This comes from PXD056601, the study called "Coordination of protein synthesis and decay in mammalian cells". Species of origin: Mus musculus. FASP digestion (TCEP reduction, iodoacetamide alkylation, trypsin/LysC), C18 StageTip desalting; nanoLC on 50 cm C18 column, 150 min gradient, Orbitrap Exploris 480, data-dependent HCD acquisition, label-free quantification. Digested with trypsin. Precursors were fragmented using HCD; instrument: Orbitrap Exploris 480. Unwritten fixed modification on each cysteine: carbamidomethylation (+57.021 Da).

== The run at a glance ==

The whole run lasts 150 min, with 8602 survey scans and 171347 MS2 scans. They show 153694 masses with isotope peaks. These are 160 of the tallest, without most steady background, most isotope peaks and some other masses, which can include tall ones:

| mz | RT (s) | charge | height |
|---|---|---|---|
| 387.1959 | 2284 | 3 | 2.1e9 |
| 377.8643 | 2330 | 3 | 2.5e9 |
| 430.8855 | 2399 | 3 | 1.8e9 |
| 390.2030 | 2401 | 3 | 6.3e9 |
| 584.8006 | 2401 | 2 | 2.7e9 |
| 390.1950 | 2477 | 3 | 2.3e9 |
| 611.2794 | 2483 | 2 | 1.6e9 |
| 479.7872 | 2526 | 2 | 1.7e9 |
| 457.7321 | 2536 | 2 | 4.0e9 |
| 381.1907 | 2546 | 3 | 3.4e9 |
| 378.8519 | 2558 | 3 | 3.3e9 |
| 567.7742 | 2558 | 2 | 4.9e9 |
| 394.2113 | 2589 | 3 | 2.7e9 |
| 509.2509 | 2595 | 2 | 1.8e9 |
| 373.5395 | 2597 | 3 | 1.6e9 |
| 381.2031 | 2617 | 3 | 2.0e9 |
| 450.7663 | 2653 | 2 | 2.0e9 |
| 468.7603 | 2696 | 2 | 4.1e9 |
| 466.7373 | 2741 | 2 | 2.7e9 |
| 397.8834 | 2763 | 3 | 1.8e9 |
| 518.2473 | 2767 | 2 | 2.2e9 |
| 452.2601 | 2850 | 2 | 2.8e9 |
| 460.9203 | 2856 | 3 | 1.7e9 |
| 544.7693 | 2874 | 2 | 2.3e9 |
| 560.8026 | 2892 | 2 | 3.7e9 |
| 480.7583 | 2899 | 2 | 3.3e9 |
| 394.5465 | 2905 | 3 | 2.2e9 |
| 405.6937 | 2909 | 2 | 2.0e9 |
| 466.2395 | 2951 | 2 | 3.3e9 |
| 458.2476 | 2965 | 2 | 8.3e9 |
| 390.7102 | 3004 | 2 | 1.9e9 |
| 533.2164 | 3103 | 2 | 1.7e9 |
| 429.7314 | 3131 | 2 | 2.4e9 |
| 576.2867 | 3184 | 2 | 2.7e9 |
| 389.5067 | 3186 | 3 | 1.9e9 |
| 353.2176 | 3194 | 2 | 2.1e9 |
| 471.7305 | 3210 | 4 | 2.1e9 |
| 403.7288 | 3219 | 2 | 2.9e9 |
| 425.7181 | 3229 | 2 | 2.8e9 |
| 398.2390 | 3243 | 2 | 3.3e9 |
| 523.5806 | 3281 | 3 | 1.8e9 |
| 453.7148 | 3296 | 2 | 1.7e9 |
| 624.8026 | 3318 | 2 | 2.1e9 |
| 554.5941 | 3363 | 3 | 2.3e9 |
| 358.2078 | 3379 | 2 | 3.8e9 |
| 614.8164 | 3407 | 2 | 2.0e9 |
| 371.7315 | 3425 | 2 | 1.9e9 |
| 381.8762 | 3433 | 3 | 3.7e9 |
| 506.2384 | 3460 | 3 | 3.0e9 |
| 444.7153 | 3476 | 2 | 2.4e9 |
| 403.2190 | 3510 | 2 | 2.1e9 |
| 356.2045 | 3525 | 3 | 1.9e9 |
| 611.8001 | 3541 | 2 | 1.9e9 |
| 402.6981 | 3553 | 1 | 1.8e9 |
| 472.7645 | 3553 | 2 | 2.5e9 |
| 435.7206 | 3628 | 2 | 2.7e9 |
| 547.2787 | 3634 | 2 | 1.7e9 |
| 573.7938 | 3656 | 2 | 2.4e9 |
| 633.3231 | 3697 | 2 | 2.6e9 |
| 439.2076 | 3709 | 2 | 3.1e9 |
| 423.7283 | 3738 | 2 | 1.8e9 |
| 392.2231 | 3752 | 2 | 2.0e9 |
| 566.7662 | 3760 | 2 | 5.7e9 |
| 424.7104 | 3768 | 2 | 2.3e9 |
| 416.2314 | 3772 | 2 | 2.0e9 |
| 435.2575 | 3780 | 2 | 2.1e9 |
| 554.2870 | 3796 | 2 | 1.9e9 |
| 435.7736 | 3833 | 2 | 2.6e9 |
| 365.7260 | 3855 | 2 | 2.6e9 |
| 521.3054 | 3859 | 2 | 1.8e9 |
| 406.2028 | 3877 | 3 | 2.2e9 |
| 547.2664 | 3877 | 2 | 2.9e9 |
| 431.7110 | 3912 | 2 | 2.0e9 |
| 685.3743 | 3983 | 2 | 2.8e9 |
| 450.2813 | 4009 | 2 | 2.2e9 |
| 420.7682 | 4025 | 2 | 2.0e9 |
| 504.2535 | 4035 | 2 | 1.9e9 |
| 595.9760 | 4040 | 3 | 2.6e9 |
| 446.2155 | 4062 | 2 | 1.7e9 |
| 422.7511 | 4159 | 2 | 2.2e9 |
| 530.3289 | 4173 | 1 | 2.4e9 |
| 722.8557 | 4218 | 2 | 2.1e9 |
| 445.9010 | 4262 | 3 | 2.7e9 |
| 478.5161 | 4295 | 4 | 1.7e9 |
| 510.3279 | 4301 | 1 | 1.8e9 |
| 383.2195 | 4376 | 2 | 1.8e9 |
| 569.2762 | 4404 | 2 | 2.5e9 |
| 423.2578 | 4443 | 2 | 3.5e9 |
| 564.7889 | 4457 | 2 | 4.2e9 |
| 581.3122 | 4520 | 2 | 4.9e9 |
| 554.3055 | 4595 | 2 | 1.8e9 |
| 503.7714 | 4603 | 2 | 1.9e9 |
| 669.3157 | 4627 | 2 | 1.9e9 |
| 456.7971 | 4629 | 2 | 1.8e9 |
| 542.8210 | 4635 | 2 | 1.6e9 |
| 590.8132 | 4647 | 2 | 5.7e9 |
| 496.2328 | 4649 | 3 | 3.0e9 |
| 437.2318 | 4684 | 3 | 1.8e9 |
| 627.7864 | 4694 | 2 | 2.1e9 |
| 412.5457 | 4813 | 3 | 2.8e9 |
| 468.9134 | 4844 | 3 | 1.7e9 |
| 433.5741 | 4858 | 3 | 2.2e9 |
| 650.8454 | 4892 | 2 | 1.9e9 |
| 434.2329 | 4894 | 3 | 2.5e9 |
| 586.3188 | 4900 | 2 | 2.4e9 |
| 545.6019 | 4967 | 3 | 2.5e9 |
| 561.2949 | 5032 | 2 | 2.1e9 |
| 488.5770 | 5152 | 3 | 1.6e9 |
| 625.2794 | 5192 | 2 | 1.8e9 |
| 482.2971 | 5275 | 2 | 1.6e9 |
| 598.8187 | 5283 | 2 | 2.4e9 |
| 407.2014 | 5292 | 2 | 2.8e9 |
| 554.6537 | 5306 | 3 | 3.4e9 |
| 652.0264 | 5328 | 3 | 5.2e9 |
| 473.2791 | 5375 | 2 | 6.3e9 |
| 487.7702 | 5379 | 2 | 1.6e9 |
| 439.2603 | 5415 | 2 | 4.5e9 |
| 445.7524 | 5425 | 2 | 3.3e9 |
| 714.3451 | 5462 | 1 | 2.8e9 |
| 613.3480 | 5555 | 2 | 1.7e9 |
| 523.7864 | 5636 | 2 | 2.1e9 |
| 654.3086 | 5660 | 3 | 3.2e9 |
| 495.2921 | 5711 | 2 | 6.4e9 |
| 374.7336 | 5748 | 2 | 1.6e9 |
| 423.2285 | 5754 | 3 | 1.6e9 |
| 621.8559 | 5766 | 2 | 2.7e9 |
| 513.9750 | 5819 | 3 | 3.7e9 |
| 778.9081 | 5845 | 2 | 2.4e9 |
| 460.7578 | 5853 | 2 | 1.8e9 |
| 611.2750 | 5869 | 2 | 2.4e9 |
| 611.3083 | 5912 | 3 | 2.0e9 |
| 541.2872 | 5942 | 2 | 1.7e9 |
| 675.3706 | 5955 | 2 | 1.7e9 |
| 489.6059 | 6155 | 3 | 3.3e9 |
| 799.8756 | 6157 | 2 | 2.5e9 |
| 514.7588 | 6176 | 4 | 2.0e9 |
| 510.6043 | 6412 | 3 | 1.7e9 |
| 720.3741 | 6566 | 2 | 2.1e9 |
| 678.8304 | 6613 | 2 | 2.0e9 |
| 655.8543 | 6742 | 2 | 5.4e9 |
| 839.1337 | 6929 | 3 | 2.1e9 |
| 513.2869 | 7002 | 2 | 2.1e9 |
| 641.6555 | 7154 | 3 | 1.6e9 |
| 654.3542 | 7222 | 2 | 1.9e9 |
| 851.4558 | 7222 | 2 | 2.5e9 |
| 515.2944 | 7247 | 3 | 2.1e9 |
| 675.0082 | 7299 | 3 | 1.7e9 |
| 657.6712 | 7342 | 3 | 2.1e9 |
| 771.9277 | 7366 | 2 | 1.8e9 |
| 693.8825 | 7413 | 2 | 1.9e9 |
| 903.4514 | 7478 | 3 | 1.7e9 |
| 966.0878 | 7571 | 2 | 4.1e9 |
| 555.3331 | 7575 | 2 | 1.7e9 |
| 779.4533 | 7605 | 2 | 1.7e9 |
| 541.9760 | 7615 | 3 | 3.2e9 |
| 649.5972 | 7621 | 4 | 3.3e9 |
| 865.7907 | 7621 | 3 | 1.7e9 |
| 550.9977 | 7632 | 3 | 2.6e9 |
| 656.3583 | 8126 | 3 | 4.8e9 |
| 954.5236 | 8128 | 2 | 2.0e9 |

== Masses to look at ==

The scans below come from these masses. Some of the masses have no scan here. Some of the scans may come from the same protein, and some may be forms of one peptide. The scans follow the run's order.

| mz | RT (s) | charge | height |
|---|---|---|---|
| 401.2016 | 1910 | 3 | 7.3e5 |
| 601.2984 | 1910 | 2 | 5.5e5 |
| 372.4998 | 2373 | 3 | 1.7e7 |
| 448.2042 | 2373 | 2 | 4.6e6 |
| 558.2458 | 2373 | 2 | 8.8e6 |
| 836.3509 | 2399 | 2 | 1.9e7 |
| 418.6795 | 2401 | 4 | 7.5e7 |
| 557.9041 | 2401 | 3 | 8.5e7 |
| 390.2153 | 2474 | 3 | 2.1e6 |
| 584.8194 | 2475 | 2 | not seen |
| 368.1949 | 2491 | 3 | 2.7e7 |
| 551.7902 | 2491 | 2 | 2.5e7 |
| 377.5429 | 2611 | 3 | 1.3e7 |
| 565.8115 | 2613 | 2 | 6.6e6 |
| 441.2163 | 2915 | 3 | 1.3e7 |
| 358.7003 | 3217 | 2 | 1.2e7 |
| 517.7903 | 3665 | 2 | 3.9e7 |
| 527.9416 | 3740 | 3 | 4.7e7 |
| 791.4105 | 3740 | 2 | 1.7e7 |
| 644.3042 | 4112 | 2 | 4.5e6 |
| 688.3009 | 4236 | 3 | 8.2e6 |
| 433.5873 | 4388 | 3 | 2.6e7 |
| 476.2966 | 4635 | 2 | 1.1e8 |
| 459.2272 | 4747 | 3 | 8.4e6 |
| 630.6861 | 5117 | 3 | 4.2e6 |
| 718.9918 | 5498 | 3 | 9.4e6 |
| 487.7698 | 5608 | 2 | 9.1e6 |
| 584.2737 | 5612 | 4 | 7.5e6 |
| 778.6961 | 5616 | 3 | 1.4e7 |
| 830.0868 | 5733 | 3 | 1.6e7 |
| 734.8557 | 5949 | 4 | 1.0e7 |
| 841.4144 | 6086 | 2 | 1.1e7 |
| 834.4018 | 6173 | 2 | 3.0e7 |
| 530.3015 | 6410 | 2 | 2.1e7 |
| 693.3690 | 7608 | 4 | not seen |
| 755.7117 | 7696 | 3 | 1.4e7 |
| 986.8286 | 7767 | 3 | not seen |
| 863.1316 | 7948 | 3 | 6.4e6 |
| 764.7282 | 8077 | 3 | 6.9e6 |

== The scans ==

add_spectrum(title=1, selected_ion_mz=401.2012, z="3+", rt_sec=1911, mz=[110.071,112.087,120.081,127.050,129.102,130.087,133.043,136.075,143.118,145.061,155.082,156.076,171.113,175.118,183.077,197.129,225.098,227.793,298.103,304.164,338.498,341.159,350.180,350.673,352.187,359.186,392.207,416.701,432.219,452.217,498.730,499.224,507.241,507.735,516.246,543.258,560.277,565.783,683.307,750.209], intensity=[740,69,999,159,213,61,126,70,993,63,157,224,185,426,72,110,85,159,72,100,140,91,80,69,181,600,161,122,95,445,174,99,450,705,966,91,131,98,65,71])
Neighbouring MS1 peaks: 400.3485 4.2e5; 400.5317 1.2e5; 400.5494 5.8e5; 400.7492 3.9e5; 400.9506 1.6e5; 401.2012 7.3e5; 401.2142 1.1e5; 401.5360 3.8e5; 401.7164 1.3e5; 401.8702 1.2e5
Interpreted peaks: {"143.118": "a2", "516.246": "y8++", "507.735": "y8-NH3++", "359.186": "y5++", "507.241": "y8-H2O++", "452.217": "y7++", "175.118": "y1", "171.113": "b2", "416.701": "y6++", "304.164": "y2", "565.783": "y9++", "350.180": "y5-H2O++", "112.087": "imm(R-NH3)", "350.673": "y5-NH3++"}
Candidate: AVQADQERER
Match confidence: 99%
Protein: Leucine-rich repeat-containing protein 59 (Lrrc59, Q922Q8)

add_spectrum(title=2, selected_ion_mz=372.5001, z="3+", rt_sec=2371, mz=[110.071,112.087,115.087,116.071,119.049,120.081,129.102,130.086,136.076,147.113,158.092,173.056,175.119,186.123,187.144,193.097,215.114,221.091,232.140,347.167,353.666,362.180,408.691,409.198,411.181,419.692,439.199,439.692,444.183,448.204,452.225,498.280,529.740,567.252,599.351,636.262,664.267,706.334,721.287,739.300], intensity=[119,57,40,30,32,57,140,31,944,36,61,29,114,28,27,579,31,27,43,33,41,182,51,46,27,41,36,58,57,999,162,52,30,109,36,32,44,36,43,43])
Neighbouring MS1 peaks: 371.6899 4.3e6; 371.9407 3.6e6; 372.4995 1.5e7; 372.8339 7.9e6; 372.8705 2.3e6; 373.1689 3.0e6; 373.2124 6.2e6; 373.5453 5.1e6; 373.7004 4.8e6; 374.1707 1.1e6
Interpreted peaks: {"448.204": "y8++", "136.076": "imm(Y)", "193.097": "a2", "362.180": "y6++", "452.225": "y4", "175.119": "y1", "567.252": "y5", "158.092": "y1-NH3", "439.692": "y8-NH3++", "444.183": "GDRD internal", "112.087": "imm(R-NH3)", "664.267": "b6", "721.287": "b7", "232.140": "y2", "419.692": "y7++", "353.666": "y6-NH3++", "439.199": "y8-H2O++", "215.114": "y2-NH3", "529.740": "y9++", "173.056": "GD internal", "221.091": "b2", "411.181": "y7-NH3++"}
Candidate: GYGDRDGYGR
Match confidence: 99%
Protein: RNA binding motif protein, X-linked-like-1 (Rbmxl1, Q91VM5)

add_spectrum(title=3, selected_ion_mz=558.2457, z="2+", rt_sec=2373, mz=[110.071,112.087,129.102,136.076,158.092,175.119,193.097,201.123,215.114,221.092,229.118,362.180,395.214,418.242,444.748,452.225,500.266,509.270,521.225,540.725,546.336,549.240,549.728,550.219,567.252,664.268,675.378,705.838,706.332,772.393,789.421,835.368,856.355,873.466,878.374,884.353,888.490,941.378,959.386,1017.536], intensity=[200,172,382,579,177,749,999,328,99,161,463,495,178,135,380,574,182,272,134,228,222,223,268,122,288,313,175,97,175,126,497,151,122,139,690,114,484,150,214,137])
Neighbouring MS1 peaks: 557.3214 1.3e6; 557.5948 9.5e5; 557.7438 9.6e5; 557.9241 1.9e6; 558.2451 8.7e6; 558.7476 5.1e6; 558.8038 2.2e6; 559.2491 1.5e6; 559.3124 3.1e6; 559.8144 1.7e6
The same neutral mass as scan 2, in a different charge state and at about the same time. Recurring here: scan 2's b2, b6, y1, y4, y5 and y6++.
Interpreted peaks: {"193.097": "a2", "175.119": "y1", "878.374": "y8-NH3", "136.076": "imm(Y)", "452.225": "y4", "362.180": "y6++", "664.268": "b6", "567.252": "y5", "549.728": "precursor-NH3++", "549.240": "b5", "158.092": "y1-NH3", "706.332": "y6-NH3", "112.087": "imm(R-NH3)", "221.092": "b2", "941.378": "b9", "521.225": "y9-NH3++", "856.355": "a8", "884.353": "b8", "215.114": "y2-NH3"}
Candidate: GYGDRDGYGR
Match confidence: 99%
Protein: RNA binding motif protein, X-linked-like-1 (Rbmxl1, Q91VM5)

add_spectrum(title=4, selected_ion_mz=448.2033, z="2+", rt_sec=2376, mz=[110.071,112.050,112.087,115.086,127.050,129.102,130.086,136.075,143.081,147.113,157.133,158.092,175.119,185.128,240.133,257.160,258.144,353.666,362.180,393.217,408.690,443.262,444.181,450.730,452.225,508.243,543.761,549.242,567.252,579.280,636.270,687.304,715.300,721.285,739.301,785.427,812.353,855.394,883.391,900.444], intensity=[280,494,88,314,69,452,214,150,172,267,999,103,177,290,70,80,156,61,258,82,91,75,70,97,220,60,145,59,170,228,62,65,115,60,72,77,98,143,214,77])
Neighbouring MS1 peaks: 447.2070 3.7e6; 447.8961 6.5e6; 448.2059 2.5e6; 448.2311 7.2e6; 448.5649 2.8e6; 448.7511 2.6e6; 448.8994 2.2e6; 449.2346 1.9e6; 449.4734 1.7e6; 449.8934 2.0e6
Relative to scan 3, this peptide measures about 220.08 Da lighter. The two peak together, so the shorter may have broken off the longer in the ion source. Shared peaks include that scan's y1, y4, y5 and y6++. Shifted by that mass: scan 3's b6 to 444.181 (b4 here), b9 to 721.285 (b7 here).
Interpreted peaks: {"362.180": "y6++", "452.225": "y4", "175.119": "y1", "567.252": "y5", "136.075": "imm(Y)", "158.092": "y1-NH3", "112.087": "imm(R-NH3)", "444.181": "b4", "353.666": "y6-NH3++", "721.285": "b7", "549.242": "y5-H2O"}
Candidate: GDRDGYGR
Match confidence: 98%
Protein: RNA binding motif protein, X-linked-like-1 (Rbmxl1, Q91VM5)

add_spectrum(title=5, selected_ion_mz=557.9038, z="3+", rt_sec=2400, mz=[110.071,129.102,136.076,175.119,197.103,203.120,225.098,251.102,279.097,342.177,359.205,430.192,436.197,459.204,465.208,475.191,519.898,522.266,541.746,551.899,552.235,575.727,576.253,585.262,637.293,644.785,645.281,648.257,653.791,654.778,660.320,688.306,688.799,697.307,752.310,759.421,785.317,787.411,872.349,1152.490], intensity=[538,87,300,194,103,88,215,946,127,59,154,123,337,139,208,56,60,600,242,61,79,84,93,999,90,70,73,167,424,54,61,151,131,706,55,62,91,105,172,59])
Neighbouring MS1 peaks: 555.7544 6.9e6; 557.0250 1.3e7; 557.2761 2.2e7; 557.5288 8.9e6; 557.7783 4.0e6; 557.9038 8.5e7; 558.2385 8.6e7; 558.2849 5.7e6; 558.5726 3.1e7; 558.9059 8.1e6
Interpreted peaks: {"585.262": "y10++", "251.102": "a2", "697.307": "y12++", "522.266": "y4", "110.071": "imm(H)", "653.791": "y11++", "436.197": "y11+++", "136.076": "imm(Y)", "541.746": "y9++", "225.098": "SH internal", "465.208": "y12+++", "175.119": "y1", "359.205": "y3", "688.306": "y12-H2O++", "688.799": "y12-NH3++", "279.097": "b2", "197.103": "SH-CO internal", "576.253": "y10-H2O++", "637.293": "y5", "575.727": "b10++", "552.235": "precursor-H2O+++ M+1", "645.281": "y11-NH3++", "644.785": "y11-H2O++", "551.899": "precursor-H2O+++", "342.177": "y3-NH3", "1152.490": "y10-NH3", "475.191": "YSHS internal"}
Candidate: DYSHSSSRDDYPSR
Match confidence: 99%
Protein: RNA binding motif protein, X-linked-like-1 (Rbmxl1, Q91VM5)

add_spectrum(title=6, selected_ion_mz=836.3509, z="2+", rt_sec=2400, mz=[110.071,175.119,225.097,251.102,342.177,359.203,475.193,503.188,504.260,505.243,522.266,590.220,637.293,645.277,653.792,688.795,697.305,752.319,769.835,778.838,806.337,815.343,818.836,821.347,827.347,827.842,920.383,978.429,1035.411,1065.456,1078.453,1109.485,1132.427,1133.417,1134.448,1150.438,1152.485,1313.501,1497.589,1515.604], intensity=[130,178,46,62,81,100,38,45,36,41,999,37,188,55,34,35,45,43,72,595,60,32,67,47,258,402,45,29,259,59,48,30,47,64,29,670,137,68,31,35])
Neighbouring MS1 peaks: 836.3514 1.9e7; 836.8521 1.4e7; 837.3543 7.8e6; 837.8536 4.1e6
Same neutral mass as scan 5, in a different charge state and at about the same time. Shared peaks include that scan's y1, y3, y4, y5, y11++ and y12++.
Interpreted peaks: {"522.266": "y4", "1150.438": "b10", "778.838": "y13++", "827.842": "precursor-NH3++", "1035.411": "b9", "827.347": "precursor-H2O++", "637.293": "y5", "175.119": "y1", "1152.485": "y10-NH3", "110.071": "imm(H)", "359.203": "y3", "342.177": "y3-NH3", "769.835": "y13-H2O++", "1313.501": "b11", "1133.417": "b10-NH3", "251.102": "a2", "1065.456": "y9-NH3", "645.277": "y11-NH3++", "1132.427": "b10-H2O", "225.097": "SH internal", "503.188": "b4", "920.383": "b8", "697.305": "y12++", "752.319": "y6", "505.243": "y4-NH3", "475.193": "a4", "590.220": "b5", "504.260": "y4-H2O", "688.795": "y12-NH3++", "653.792": "y11++", "1497.589": "b13", "978.429": "y8-NH3"}
Candidate: DYSHSSSRDDYPSR
Match confidence: 99%
Protein: RNA binding motif protein, X-linked-like-1 (Rbmxl1, Q91VM5)

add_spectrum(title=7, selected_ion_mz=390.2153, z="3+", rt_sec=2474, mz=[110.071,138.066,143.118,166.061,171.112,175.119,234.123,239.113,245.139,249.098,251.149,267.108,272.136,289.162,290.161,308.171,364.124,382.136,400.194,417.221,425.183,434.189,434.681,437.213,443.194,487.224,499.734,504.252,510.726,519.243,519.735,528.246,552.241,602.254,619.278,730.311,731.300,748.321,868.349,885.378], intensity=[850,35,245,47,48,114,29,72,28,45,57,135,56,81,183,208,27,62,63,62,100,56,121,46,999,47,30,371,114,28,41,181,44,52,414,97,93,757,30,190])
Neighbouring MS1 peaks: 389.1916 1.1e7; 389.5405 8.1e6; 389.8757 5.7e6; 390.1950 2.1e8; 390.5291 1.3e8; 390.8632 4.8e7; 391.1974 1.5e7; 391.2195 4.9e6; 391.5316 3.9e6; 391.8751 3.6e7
Interpreted peaks: {"110.071": "imm(H)", "308.171": "b3", "290.161": "b3-H2O", "175.119": "y1", "251.149": "b2"}
Candidate: IHGLTETIER
Match confidence: 80%
Protein: Cerebellar degeneration-related protein 2-like (Cdr2l, A2A6T1), if the peptide is right
Likely interfering peptide: LGIHEDSQNR (3+, m/z 390.19): b2 171.112, y2 289.162, y3 417.221, y4 504.252, y5 619.278, y6 748.321, y7 885.378

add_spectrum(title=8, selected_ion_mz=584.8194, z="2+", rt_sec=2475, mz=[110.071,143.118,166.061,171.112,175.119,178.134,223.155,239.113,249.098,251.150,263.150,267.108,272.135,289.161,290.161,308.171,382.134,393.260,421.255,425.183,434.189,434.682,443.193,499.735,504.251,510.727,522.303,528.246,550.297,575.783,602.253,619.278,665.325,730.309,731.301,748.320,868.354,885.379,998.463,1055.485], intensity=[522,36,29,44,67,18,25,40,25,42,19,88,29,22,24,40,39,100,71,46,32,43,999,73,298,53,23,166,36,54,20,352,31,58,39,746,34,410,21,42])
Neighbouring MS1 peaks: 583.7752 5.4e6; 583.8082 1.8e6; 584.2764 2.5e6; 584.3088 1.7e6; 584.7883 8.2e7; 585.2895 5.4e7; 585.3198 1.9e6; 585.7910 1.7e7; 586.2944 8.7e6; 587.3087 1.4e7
Interpreted peaks: {"110.071": "imm(H)", "393.260": "a4", "421.255": "b4", "175.119": "y1", "251.150": "b2", "308.171": "b3", "223.155": "a2", "290.161": "b3-H2O", "522.303": "b5"}
Candidate: IHGLTETIER
Match confidence: 98%
Protein: Cerebellar degeneration-related protein 2-like (Cdr2l, A2A6T1)
Likely interfering peptide: LGIHEDSQNR (2+, m/z 584.79): b2 171.112, y2 289.161, y4 504.251, b5 550.297, y5 619.278, b6 665.325, y6 748.320, y7 885.379, y8 998.463, y9 1055.485

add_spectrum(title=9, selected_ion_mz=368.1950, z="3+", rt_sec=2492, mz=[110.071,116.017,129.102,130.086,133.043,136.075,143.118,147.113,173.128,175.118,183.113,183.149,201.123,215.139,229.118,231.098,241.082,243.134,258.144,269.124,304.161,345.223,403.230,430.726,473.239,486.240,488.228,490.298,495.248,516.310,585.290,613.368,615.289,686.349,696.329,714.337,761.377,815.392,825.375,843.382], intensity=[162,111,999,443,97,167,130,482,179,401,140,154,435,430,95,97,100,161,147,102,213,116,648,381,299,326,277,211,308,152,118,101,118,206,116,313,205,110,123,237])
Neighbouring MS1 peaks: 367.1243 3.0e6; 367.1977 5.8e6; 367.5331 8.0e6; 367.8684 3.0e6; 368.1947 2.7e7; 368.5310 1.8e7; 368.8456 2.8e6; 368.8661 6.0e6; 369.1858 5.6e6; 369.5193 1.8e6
Interpreted peaks: {"129.102": "y1-H2O", "147.113": "y1", "130.086": "y1-NH3", "215.139": "a2", "430.726": "y7++", "486.240": "y8-H2O++", "495.248": "y8++", "761.377": "y6", "243.134": "b2", "258.144": "y2-H2O"}
Candidate: LEVEREAEK
Match confidence: 99%
Protein: Leucine-rich repeat-containing protein 59 (Lrrc59, Q922Q8)

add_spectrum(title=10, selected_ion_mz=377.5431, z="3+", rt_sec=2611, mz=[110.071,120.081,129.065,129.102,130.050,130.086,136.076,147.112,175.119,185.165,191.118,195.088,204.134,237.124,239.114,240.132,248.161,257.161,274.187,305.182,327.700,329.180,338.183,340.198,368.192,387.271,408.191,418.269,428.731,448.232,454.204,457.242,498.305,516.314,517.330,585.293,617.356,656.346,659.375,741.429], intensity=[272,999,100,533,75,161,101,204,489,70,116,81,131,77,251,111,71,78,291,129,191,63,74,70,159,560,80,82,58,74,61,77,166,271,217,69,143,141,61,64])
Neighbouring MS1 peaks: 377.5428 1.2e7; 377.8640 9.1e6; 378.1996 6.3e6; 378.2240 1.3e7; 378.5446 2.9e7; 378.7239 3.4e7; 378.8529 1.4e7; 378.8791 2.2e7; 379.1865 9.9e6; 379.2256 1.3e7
Interpreted peaks: {"120.081": "b2-H2O++", "387.271": "y3", "175.119": "y1", "274.187": "y2", "516.314": "y4", "498.305": "y4-H2O", "368.192": "b4-NH3", "617.356": "y5", "240.132": "b2-NH3", "129.065": "GA internal", "257.161": "b2", "428.731": "y8-H2O++"}
Candidate: QKGAETELVR
Match confidence: 90%
Protein: 28S rRNA (cytosine-C(5))-methyltransferase (Nop2, Q922K7)

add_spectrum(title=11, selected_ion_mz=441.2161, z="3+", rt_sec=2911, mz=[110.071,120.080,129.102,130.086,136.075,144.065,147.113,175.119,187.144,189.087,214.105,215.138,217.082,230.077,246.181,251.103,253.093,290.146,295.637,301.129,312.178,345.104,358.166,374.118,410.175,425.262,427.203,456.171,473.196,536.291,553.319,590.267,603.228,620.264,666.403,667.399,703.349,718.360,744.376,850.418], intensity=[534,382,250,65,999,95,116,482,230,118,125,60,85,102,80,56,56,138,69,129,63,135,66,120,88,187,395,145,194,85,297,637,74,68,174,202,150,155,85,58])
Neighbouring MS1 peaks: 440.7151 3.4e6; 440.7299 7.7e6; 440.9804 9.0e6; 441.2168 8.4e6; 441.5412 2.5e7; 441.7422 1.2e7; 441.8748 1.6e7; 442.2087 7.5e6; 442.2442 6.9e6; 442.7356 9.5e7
Interpreted peaks: -
Candidate: no peptide assigned

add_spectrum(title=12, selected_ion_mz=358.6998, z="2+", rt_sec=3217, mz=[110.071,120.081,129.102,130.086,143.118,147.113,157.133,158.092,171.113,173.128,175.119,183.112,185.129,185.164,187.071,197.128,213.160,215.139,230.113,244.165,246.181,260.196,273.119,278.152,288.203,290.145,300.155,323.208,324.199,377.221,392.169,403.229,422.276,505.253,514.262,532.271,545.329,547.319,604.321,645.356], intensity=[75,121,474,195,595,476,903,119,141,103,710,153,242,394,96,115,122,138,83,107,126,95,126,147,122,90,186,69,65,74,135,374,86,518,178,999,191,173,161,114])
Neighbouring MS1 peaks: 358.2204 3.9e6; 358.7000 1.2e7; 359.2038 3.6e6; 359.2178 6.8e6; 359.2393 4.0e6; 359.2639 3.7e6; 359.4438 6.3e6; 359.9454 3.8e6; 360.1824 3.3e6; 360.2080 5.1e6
Interpreted peaks: {"147.113": "y1", "129.102": "y1-H2O", "130.086": "y1-NH3", "183.112": "b2-NH3", "244.165": "y2"}
Candidate: KAADSPK
Match confidence: 50%
Protein: Immunoglobulin superfamily DCC subclass member 3 (Igdcc3, Q8BQC3), if the peptide is right

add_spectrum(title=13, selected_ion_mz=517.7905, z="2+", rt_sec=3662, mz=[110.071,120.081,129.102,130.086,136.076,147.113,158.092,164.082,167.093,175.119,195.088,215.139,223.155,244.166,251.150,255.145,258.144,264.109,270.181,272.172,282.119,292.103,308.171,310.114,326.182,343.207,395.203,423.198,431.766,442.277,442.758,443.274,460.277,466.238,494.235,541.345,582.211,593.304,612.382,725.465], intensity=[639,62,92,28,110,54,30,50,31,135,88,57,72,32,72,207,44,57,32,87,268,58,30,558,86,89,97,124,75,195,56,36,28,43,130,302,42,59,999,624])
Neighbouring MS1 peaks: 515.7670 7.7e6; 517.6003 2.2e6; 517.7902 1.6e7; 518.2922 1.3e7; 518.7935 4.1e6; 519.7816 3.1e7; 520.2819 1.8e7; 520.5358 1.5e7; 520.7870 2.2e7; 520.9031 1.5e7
Interpreted peaks: {"442.277": "b4", "175.119": "y1", "343.207": "b3", "326.182": "b3-NH3", "120.081": "imm(F)", "593.304": "y5", "158.092": "y1-NH3"}
Candidate: RVSVDVFGR
Match confidence: 50%
Could also be: TMRRFAPR (15%); RVSVVDFGR (10%)
Protein: Fucosyltransferase (FUT4, Q920V9), if the peptide is right

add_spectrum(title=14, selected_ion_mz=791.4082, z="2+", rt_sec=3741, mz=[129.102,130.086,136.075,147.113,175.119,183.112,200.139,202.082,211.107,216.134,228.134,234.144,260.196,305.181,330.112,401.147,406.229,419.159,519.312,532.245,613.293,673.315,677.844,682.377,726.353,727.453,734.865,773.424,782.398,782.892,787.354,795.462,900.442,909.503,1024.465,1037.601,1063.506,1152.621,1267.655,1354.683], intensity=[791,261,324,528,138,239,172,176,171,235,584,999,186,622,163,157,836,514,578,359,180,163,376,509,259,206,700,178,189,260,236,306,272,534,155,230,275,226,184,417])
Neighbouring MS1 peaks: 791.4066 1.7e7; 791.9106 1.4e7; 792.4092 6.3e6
Interpreted peaks: {"234.144": "y2", "406.229": "y4", "129.102": "y1-H2O", "734.865": "y13++", "305.181": "y3", "228.134": "b2", "519.312": "y5", "909.503": "y8", "147.113": "y1", "682.377": "y6", "1354.683": "y12", "677.844": "y12++", "136.075": "imm(Y)", "795.462": "y7", "1063.506": "b9", "900.442": "b8", "130.086": "y1-NH3", "782.892": "precursor-NH3++", "726.353": "y13-NH3++", "787.354": "b7", "216.134": "y2-H2O", "1037.601": "y9", "1152.621": "y10", "782.398": "precursor-H2O++", "1267.655": "y11", "202.082": "NS internal", "200.139": "a2", "211.107": "b2-NH3", "673.315": "b6"}
Candidate: INSDDKNLYLTASK
Match confidence: 99%
Protein: Ras-related protein Rab-34 (Rab34, Q64008)

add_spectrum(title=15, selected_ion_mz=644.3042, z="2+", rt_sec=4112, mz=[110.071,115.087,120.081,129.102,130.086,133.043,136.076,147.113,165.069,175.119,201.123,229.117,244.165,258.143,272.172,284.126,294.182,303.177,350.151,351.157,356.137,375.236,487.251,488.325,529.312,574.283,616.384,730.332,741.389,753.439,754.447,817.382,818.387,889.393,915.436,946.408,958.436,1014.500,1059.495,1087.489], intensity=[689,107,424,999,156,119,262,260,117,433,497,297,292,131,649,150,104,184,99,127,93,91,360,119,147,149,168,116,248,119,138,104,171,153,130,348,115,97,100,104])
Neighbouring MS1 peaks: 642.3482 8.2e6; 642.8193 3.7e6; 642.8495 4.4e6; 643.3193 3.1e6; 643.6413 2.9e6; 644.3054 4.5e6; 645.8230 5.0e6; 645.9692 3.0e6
Interpreted peaks: {"129.102": "y1-H2O", "201.123": "a2", "487.251": "y5", "946.408": "y10", "229.117": "b2", "147.113": "y1", "130.086": "y1-NH3", "889.393": "y9", "284.126": "PGE internal", "574.283": "y6", "1059.495": "y11"}
Candidate: DLLGGEESPGEGK
Match confidence: 99%
Protein: Cerebellar degeneration-related protein 2-like (Cdr2l, A2A6T1)

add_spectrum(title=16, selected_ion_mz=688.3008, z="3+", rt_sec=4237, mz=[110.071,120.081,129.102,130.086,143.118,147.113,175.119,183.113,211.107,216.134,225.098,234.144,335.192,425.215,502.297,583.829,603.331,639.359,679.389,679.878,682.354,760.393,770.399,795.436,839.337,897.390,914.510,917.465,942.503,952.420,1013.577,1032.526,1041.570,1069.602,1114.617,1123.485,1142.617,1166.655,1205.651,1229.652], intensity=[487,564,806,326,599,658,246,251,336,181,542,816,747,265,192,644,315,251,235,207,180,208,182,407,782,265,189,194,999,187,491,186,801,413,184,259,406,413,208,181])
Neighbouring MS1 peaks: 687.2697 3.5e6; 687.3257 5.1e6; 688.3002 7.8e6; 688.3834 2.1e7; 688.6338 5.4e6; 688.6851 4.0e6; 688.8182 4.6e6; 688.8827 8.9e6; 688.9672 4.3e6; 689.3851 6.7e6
Interpreted peaks: {"129.102": "y1-H2O", "147.113": "y1", "120.081": "imm(F)", "225.098": "b2", "110.071": "imm(H)", "130.086": "y1-NH3", "639.359": "y5", "917.465": "y7", "502.297": "y4", "770.399": "y6"}
Candidate: SHNCQTSAEMFMHLQNK
Match confidence: 90%
Protein: Ferritin heavy polypeptide-like 17E (Fthl17e, Q99MX2)
Likely interfering peptide: AVPREELFVTSK (2+, m/z 688.38): y2 234.144, y3 335.192, b6 682.354, b7 795.436, b8 942.503, b9 1041.570, b10 1142.617, y10 1205.651, b11 1229.652

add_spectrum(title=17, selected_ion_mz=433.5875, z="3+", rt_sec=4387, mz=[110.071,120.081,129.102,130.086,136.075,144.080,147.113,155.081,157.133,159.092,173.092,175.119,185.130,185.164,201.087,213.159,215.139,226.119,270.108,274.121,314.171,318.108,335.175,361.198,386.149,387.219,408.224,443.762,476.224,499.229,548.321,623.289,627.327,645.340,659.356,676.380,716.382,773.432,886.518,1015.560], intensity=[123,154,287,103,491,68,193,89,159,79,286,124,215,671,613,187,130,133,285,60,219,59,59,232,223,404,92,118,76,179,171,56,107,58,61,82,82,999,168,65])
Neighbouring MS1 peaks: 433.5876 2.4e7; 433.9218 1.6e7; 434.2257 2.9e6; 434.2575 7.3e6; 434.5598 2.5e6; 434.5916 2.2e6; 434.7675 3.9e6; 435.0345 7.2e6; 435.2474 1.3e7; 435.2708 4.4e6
Interpreted peaks: {"773.432": "y6", "185.164": "a2", "201.087": "AE internal", "387.219": "y6++", "129.102": "y1-H2O", "173.092": "AE-CO internal", "386.149": "PQC internal", "314.171": "LAE internal", "185.130": "LA internal", "147.113": "y1", "213.159": "b2", "499.229": "LPQC internal", "548.321": "y4", "886.518": "y7", "157.133": "LA-CO internal", "226.119": "PQ internal", "443.762": "y7++", "627.327": "PQCLK internal", "130.086": "y1-NH3", "676.380": "y5", "1015.560": "y8", "659.356": "y5-NH3", "274.121": "CL internal"}
Candidate: VLAELPQCLKK
Match confidence: 99%
Protein: Ras-related protein Rab-34 (Rab34, Q64008)

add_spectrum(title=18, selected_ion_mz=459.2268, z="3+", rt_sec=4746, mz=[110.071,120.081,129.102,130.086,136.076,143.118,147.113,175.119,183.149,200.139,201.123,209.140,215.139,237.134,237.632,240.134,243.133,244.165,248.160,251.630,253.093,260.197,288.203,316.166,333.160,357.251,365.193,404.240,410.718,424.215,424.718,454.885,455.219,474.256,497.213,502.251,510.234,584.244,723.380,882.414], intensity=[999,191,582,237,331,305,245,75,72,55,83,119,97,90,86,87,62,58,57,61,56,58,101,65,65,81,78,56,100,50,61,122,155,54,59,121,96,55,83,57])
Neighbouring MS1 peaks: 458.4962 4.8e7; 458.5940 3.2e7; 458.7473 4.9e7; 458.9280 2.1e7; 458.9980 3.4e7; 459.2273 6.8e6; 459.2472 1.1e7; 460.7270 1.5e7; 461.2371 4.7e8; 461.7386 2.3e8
Interpreted peaks: {"110.071": "imm(H)", "129.102": "y1-H2O", "143.118": "a2", "147.113": "y1", "130.086": "y1-NH3", "510.234": "y9++", "240.134": "b3-H2O", "882.414": "y8", "248.160": "y2"}
Candidate: GLSVHMDMASVTK
Match confidence: 90%
Protein: Segment polarity protein dishevelled homolog DVL-2 (Dvl2, Q60838)

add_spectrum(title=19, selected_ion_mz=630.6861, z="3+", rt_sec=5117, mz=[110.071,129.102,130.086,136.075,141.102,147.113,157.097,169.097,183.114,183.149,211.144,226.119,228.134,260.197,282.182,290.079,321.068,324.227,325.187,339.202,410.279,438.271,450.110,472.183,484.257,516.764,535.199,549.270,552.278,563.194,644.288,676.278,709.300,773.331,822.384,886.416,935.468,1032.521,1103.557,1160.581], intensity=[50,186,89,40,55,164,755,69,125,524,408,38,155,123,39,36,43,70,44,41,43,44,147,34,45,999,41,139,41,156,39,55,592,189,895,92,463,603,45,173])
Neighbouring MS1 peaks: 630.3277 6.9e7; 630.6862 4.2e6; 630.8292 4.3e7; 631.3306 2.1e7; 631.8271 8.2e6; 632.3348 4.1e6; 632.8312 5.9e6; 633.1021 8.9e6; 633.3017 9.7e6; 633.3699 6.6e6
Interpreted peaks: -
Candidate: unknown

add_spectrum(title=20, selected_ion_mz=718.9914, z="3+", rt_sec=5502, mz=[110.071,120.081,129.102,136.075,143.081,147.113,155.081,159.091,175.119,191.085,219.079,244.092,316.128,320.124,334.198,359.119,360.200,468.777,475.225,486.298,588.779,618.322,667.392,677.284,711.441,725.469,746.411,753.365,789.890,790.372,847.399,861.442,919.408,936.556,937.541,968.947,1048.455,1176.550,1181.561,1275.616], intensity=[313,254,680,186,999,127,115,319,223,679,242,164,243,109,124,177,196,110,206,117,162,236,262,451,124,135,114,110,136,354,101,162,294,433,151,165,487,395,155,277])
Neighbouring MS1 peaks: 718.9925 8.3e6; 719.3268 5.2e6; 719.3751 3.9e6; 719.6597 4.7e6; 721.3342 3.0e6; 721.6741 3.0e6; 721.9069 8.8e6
Interpreted peaks: {"191.085": "a2", "1048.455": "y9", "677.284": "y6", "1176.550": "y10", "790.372": "y7", "919.408": "y8", "1275.616": "y11", "120.081": "imm(F)", "219.079": "b2", "175.119": "y1", "475.225": "y4", "360.200": "y3", "359.119": "DQD internal", "968.947": "y17++", "244.092": "DQ internal", "588.779": "y10++", "789.890": "y14++", "320.124": "DFG internal", "847.399": "y15++"}
Candidate: SMDQDFGVVKEEISDDNAR
Match confidence: 99%
Protein: Segment polarity protein dishevelled homolog DVL-2 (Dvl2, Q60838)

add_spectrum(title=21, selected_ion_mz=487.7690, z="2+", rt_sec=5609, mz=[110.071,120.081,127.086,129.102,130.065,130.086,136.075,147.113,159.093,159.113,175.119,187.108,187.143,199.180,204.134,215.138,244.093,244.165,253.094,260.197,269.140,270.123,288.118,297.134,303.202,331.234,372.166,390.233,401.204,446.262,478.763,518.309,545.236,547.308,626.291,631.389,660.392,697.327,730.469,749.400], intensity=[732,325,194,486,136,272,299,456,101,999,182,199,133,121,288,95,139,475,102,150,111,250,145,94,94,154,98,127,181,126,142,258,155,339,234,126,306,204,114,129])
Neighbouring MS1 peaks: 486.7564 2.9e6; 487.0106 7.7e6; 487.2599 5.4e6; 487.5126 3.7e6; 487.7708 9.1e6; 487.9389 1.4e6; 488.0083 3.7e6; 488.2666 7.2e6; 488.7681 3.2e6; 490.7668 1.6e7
Interpreted peaks: {"129.102": "y1-H2O", "147.113": "y1", "547.308": "y5", "660.392": "y6", "130.086": "y1-NH3", "626.291": "b5-H2O", "697.327": "b6-H2O", "401.204": "LTDA internal", "331.234": "y3", "260.197": "y2", "288.118": "TDA internal", "478.763": "precursor-H2O++", "446.262": "y4", "159.093": "imm(W)", "297.134": "b2-H2O"}
Candidate: QWLTDALK
Match confidence: 99%
Protein: Ras-related protein Rab-34 (Rab34, Q64008)

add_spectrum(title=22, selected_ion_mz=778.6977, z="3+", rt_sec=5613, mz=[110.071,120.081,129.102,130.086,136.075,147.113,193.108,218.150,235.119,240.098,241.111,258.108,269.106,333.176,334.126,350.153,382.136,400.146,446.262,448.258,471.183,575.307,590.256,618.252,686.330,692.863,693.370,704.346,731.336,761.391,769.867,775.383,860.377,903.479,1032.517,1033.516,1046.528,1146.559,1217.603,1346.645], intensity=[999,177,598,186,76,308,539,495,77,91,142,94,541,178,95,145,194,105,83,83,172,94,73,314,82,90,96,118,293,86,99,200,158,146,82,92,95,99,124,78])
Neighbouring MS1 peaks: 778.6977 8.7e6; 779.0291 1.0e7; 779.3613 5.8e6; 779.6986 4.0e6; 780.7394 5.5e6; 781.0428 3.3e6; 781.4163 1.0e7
Interpreted peaks: {"110.071": "imm(H)", "129.102": "y1-H2O", "269.106": "b2", "218.150": "y2", "618.252": "b5", "147.113": "y1", "731.336": "b6", "775.383": "y7", "382.136": "b3-H2O", "130.086": "y1-NH3", "333.176": "y3", "120.081": "imm(F)", "471.183": "b4", "860.377": "b7", "903.479": "y8", "350.153": "MAF internal", "241.111": "a2", "1217.603": "y11", "704.346": "y6", "400.146": "b3", "1146.559": "y10", "334.126": "MMA internal", "258.108": "EQ internal", "575.307": "y5", "1033.516": "y9 M+1", "240.098": "EQ-H2O internal", "446.262": "y4", "1032.517": "y9", "686.330": "y6-H2O", "1346.645": "y12", "590.256": "a5"}
Candidate: HMMAFIEQEANEKAEEIDAK
Match confidence: 99%
Protein: V-type proton ATPase subunit E 1 (Atp6v1e1, P50518) (or a close relative)

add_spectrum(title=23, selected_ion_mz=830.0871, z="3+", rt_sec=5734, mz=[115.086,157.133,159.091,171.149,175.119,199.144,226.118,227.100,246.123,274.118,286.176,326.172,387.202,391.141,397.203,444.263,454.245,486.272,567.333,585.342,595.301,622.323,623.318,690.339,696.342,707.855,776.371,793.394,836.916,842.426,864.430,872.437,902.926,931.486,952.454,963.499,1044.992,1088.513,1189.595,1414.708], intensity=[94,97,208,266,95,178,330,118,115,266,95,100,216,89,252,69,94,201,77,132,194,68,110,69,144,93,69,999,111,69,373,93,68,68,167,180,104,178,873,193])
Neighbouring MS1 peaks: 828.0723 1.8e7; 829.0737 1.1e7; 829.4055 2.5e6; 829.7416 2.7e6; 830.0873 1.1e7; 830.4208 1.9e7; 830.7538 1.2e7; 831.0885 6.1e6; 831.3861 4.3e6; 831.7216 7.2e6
Interpreted peaks: {"793.394": "y7", "1189.595": "y11", "864.430": "y8", "226.118": "PQ internal", "171.149": "a2", "274.118": "SW internal", "397.203": "y7++", "387.202": "SWL internal", "159.091": "imm(W)", "486.272": "VSWL internal", "595.301": "y11++", "1414.708": "y13", "963.499": "y9", "199.144": "b2", "952.454": "y18++", "696.342": "y6", "585.342": "b5", "246.123": "SW-CO internal", "326.172": "PEV internal", "286.176": "b3", "175.119": "y1", "454.245": "b4-H2O", "707.855": "y13++", "567.333": "b5-H2O", "776.371": "y7-NH3", "622.323": "PQPEVA internal", "902.926": "y17++"}
Candidate: VVSWLVSSDTPQPEVAPPAHESR
Match confidence: 99%
Protein: Segment polarity protein dishevelled homolog DVL-2 (Dvl2, Q60838)

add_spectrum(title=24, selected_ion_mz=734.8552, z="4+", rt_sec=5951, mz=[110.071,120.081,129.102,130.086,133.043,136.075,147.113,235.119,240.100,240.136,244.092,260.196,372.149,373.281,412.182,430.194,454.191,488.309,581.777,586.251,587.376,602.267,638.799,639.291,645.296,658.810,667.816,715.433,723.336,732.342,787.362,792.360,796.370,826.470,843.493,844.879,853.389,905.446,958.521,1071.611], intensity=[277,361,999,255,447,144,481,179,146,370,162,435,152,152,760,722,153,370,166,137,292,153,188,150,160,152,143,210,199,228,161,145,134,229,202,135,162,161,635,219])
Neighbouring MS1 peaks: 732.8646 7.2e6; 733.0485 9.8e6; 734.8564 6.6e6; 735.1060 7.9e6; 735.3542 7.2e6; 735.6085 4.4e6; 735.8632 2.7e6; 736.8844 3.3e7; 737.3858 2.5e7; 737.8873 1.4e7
Interpreted peaks: {"129.102": "y1-H2O", "412.182": "b4-H2O", "430.194": "b4", "958.521": "y8", "147.113": "y1", "133.043": "imm(C(cam))", "260.196": "y2", "488.309": "y4", "240.136": "b2-H2O", "120.081": "imm(F)", "587.376": "y5", "110.071": "imm(H)", "130.086": "y1-NH3", "826.470": "y7-NH3", "732.342": "b12++", "1071.611": "y9", "715.433": "y6", "843.493": "y7", "723.336": "b12-H2O++", "235.119": "PH internal", "853.389": "b14++", "244.092": "DQ internal", "787.362": "b13-H2O++", "645.296": "PHLCH internal", "602.267": "b10-H2O++", "372.149": "EQN internal", "373.281": "y3", "658.810": "b11-H2O++", "792.360": "PHLCHF internal", "667.816": "b11++", "844.879": "b14-NH3++", "796.370": "b13++"}
Candidate: EKGDPHLCHFLEQNCLDQQVDILK
Match confidence: 99%
Protein: Ferritin heavy polypeptide-like 17E (Fthl17e, Q99MX2)

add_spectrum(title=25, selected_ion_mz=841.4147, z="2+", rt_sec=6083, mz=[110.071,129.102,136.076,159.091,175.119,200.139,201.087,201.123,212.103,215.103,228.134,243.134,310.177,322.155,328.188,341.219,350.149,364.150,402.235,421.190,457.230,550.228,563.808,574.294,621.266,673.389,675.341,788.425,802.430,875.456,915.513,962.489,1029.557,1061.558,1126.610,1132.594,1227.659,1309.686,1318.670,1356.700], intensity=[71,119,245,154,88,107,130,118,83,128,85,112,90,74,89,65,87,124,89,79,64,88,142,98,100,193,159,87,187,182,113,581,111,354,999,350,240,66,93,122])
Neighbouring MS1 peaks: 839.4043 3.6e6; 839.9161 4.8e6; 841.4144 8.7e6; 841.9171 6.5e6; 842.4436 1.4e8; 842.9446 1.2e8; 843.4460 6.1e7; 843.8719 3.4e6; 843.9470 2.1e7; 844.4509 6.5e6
Interpreted peaks: {"962.489": "y9", "1061.558": "y10", "1132.594": "y11", "136.076": "imm(Y)", "875.456": "y8", "675.341": "y6", "159.091": "imm(W)", "201.087": "b2", "364.150": "b3", "201.123": "SL internal", "621.266": "b5", "574.294": "y5", "1318.670": "y12", "550.228": "b4", "175.119": "y1", "788.425": "y7", "350.149": "YW internal", "421.190": "YWA internal", "322.155": "YW-CO internal"}
Candidate: AEYWAVSSLTGENVR
Match confidence: 99%
Protein: Ras-related protein Rab-34 (Rab34, Q64008)

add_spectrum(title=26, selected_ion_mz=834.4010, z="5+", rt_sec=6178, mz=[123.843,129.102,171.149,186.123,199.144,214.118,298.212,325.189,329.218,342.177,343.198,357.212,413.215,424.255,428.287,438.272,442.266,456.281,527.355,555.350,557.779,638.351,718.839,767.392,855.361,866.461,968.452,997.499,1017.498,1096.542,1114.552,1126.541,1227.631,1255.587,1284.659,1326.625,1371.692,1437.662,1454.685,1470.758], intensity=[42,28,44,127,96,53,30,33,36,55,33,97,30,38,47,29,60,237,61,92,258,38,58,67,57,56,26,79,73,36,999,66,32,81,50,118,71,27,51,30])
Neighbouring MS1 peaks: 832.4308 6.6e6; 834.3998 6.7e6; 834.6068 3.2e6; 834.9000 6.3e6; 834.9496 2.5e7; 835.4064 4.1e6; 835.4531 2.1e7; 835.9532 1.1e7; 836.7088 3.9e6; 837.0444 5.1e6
Interpreted peaks: -
Candidate: unidentified
Part of the spectrum fits: NVQAEEMVEFSSGLK (2+, m/z 834.40): b2 214.118, b3 342.177, b4 413.215, y6 638.351, y7 767.392, y8 866.461, y9 997.499, y10 1126.541, y11 1255.587, y12 1326.625, y13 1454.685

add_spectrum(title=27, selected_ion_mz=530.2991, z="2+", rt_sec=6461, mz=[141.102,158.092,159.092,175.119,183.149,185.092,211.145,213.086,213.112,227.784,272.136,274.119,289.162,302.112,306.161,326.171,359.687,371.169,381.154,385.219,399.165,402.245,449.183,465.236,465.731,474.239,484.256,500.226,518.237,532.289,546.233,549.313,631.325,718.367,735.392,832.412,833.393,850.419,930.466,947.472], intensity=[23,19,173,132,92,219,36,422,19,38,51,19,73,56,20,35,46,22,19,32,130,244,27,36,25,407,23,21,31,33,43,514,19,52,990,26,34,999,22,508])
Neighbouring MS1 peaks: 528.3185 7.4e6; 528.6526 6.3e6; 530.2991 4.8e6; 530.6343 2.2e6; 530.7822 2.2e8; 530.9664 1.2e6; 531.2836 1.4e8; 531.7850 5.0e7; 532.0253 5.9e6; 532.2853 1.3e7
Interpreted peaks: -
Candidate: unassigned
Part of the spectrum fits: IPDWFLNR (2+, m/z 530.78): y1 175.119, b2 211.145, y2 289.162, b3 326.171, y3 402.245, y4 549.313, y5 735.392, y6 850.419, y7 947.472

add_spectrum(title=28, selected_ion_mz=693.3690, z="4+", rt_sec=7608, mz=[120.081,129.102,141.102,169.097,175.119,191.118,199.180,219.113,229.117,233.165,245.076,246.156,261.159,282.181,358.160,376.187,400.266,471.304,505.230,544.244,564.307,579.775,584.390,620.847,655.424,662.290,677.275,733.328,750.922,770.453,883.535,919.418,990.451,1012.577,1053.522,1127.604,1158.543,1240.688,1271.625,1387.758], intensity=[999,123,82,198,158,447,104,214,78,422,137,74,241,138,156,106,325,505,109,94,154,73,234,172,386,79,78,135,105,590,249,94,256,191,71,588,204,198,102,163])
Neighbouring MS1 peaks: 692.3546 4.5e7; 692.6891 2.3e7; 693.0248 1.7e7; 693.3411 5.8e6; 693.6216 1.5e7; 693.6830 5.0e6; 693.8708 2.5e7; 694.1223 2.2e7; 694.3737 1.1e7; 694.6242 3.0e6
Interpreted peaks: {"120.081": "imm(F)", "1127.604": "y9", "1240.688": "y10", "620.847": "y10++", "175.119": "y1", "564.307": "y9++"}
Candidate: ITSVFYM(ox)LWLPYIIYFLLESSR
Match confidence: 50%
Protein: G-protein coupled receptor 52 (Gpr52, P0C5J4), if the peptide is right

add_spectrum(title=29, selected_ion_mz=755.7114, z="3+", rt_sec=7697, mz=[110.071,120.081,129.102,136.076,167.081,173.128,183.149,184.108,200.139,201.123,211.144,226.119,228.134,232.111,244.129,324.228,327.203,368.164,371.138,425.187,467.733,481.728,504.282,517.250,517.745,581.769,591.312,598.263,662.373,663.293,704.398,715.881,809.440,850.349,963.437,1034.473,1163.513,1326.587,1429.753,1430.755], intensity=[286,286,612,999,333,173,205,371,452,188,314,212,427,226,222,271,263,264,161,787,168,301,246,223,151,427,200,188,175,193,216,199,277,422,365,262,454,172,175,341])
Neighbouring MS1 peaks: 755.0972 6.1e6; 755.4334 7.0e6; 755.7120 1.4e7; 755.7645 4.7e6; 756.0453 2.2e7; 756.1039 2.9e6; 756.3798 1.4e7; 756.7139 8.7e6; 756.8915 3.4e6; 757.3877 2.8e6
Interpreted peaks: {"136.076": "imm(Y)", "425.187": "b8-H2O++", "1163.513": "b11-NH3", "200.139": "NL-CO internal", "581.769": "b11-H2O++", "228.134": "NL internal", "850.349": "b8-NH3", "963.437": "b9-NH3", "481.728": "b9-H2O++", "120.081": "imm(F)", "110.071": "imm(H)", "809.440": "y7", "368.164": "b7-H2O++", "1034.473": "b10-NH3", "504.282": "LFDK internal", "232.111": "a2", "517.250": "b10-H2O++", "244.129": "DK internal", "663.293": "b12-H2O++", "201.123": "y2-H2O", "598.263": "b6-H2O", "662.373": "y6", "1326.587": "b12-NH3", "371.138": "b4-NH3", "517.745": "b10-NH3++"}
Candidate: QMGAVEHNLAEYLFDKLSLS
Match confidence: 60%
Protein: Ferritin heavy polypeptide-like 17E (Fthl17e, Q99MX2), if the peptide is right

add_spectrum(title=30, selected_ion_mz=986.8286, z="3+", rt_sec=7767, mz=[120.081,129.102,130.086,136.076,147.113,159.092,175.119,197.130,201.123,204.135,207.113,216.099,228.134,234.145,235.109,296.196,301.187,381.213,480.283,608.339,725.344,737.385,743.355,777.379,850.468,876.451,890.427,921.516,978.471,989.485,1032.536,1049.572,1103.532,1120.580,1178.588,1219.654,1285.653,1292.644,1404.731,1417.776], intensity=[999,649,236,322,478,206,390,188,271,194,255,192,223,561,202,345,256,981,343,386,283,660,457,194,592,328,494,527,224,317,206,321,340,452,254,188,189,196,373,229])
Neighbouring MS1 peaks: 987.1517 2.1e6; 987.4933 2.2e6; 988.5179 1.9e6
Interpreted peaks: {"120.081": "imm(F)", "381.213": "y3", "737.385": "y6", "129.102": "y1-H2O", "850.468": "y7", "234.145": "y2", "921.516": "y8", "890.427": "b8", "147.113": "y1", "743.355": "b7", "608.339": "y5", "480.283": "y4", "1103.532": "b11", "1049.572": "y9", "989.485": "b9", "725.344": "b7-H2O", "201.123": "LS internal", "207.113": "SF-CO internal", "1178.588": "y10", "130.086": "y1-NH3", "228.134": "QV internal", "1032.536": "y9-NH3", "235.109": "SF internal", "1292.644": "y11", "216.099": "TN internal", "1285.653": "b13-H2O"}
Candidate: (ac)-ASDEGKLFVGGLSFDTNEQALEQVFSK
Match confidence: 90%
Protein: Cold-inducible RNA-binding protein (Cirbp, P60824)

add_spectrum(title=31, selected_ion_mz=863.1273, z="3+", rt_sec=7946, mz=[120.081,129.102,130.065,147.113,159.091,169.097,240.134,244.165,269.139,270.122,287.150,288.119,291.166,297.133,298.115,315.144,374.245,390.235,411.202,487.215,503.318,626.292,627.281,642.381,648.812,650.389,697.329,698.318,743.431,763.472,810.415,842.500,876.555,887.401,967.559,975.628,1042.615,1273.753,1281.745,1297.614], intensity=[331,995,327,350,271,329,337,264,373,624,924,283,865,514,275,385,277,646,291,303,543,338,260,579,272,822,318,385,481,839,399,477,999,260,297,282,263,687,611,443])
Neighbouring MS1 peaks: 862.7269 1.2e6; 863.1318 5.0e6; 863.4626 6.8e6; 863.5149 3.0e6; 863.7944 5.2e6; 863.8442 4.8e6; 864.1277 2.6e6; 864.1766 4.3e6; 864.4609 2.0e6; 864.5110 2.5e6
Interpreted peaks: {"876.555": "y8", "129.102": "y1-H2O", "287.150": "a2", "291.166": "y3", "763.472": "y7", "650.389": "y6", "1273.753": "y12", "390.235": "y4", "503.318": "y5", "297.133": "b2-H2O", "1297.614": "b11-NH3", "810.415": "b7-H2O", "315.144": "b2", "698.318": "b6-NH3", "147.113": "y1", "626.292": "b5-H2O", "120.081": "imm(F)", "697.329": "b6-H2O", "487.215": "KEND internal", "411.202": "b3-NH3", "288.119": "TDA internal", "975.628": "y9", "374.245": "LLF internal", "298.115": "b2-NH3", "648.812": "b11-H2O++", "159.091": "imm(W)", "627.281": "b5-NH3"}
Candidate: QWLTDALKENDPSNVLLFLVGSK
Match confidence: 90%
Protein: Ras-related protein Rab-34 (Rab34, Q64008)

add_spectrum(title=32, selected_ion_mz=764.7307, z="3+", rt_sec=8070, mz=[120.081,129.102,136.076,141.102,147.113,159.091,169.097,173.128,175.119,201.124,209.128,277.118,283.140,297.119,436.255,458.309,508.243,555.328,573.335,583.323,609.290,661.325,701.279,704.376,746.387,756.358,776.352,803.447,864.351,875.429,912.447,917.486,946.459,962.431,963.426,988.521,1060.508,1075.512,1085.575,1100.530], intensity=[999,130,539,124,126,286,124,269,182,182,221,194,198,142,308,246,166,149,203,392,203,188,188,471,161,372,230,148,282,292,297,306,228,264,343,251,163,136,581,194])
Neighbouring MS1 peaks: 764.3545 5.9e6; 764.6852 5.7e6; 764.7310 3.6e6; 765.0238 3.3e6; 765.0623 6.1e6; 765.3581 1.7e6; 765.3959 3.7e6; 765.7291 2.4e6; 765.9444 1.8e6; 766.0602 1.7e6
Interpreted peaks: {"120.081": "imm(F)", "159.091": "imm(W)", "962.431": "y8", "776.352": "y7", "277.118": "b2", "661.325": "y6", "175.119": "y1", "1075.512": "y9"}
Candidate: FEVLGVPFSLQLWDTAGQER
Match confidence: 90%
Protein: Ras-related protein Rab-34 (Rab34, Q64008)
Likely interfering peptide: WGEAGAEYVVESTGVFTTMEK (3+, m/z 764.35): y1 147.113, y4 508.243, y5 609.290, y6 756.358, b8 864.351, y8 912.447, b9 963.426, y10 1100.530

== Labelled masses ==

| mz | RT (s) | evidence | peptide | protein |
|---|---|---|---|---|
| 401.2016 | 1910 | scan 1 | AVQADQERER | Lrrc59 |
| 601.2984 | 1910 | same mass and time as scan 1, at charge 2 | AVQADQERER | Lrrc59 |
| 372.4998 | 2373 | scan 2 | GYGDRDGYGR | Rbmxl1 |
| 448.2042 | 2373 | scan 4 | GDRDGYGR | Rbmxl1 |
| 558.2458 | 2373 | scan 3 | GYGDRDGYGR | Rbmxl1 |
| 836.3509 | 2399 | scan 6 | DYSHSSSRDDYPSR | Rbmxl1 |
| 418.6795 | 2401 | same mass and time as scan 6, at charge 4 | DYSHSSSRDDYPSR | Rbmxl1 |
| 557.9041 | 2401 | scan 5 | DYSHSSSRDDYPSR | Rbmxl1 |
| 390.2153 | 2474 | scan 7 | IHGLTETIER (uncertain) | Cdr2l, if the peptide is right |
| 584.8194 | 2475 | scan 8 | IHGLTETIER | Cdr2l |
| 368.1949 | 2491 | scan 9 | LEVEREAEK | Lrrc59 |
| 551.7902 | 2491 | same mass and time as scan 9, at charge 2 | LEVEREAEK | Lrrc59 |
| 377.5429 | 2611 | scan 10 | QKGAETELVR | Nop2 |
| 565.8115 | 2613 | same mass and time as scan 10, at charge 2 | QKGAETELVR | Nop2 |
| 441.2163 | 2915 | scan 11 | no label | - |
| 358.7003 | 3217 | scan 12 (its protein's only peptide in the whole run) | KAADSPK (uncertain) | Igdcc3, if the peptide is right (rests on one peptide) |
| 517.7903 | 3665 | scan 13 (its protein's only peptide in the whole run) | RVSVDVFGR (uncertain) | FUT4, if the peptide is right (rests on one peptide) |
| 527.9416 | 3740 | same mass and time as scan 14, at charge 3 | INSDDKNLYLTASK | Rab34 |
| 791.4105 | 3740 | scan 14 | INSDDKNLYLTASK | Rab34 |
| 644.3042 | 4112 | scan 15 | DLLGGEESPGEGK | Cdr2l |
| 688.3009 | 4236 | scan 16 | SHNCQTSAEMFMHLQNK | Fthl17e |
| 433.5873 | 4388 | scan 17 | VLAELPQCLKK | Rab34 |
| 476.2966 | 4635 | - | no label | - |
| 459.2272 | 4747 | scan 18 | GLSVHMDMASVTK | Dvl2 |
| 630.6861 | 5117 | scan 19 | no label | - |
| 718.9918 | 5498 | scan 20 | SMDQDFGVVKEEISDDNAR | Dvl2 |
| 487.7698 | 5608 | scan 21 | QWLTDALK | Rab34 |
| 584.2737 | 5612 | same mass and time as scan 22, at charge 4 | HMMAFIEQEANEKAEEIDAK | Atp6v1e1 (or a close relative) |
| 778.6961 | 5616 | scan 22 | HMMAFIEQEANEKAEEIDAK | Atp6v1e1 (or a close relative) |
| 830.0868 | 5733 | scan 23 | VVSWLVSSDTPQPEVAPPAHESR | Dvl2 |
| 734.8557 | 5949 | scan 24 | EKGDPHLCHFLEQNCLDQQVDILK | Fthl17e |
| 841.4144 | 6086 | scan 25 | AEYWAVSSLTGENVR | Rab34 |
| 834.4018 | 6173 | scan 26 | no label | - |
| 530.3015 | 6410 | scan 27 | no label | - |
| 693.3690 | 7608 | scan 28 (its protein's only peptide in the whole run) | ITSVFYM(ox)LWLPYIIYFLLESSR (only a guess) | Gpr52, if the peptide is right (rests on one peptide) |
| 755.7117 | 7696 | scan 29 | QMGAVEHNLAEYLFDKLSLS (uncertain) | Fthl17e, if the peptide is right |
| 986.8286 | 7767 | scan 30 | (ac)-ASDEGKLFVGGLSFDTNEQALEQVFSK | Cirbp |
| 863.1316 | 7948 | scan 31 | QWLTDALKENDPSNVLLFLVGSK | Rab34 |
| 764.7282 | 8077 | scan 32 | FEVLGVPFSLQLWDTAGQER | Rab34 |

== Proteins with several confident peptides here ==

- Scans 1 and 9: 2 peptides of Leucine-rich repeat-containing protein 59 (Lrrc59, Q922Q8). These scans cover residues 150-159 and 163-171 of its 307 residues.
- Scans 2, 3, 4, 5 and 6: 3 peptides of RNA binding motif protein, X-linked-like-1 (Rbmxl1, Q91VM5). These scans cover residues 242-265 of its 388 residues.
- Scans 8 and 15: 2 peptides of Cerebellar degeneration-related protein 2-like (Cdr2l, A2A6T1). These scans cover residues 112-121 and 400-412 of its 465 residues. Scan 7 may belong here too.
- Scans 14, 17, 21, 25, 31 and 32: 6 peptides of Ras-related protein Rab-34 (Rab34, Q64008). These scans cover residues 12-22, 94-113, 145-167, 192-206 and 239-252 of its 259 residues.
- Scans 16 and 24: 2 peptides of Ferritin heavy polypeptide-like 17E (Fthl17e, Q99MX2). These scans cover residues 59-75 and 123-146 of its 176 residues. Scan 29 may belong here too.
- Scans 18, 20 and 23: 3 peptides of Segment polarity protein dishevelled homolog DVL-2 (Dvl2, Q60838). These scans cover residues 59-77, 85-107 and 416-428 of its 736 residues.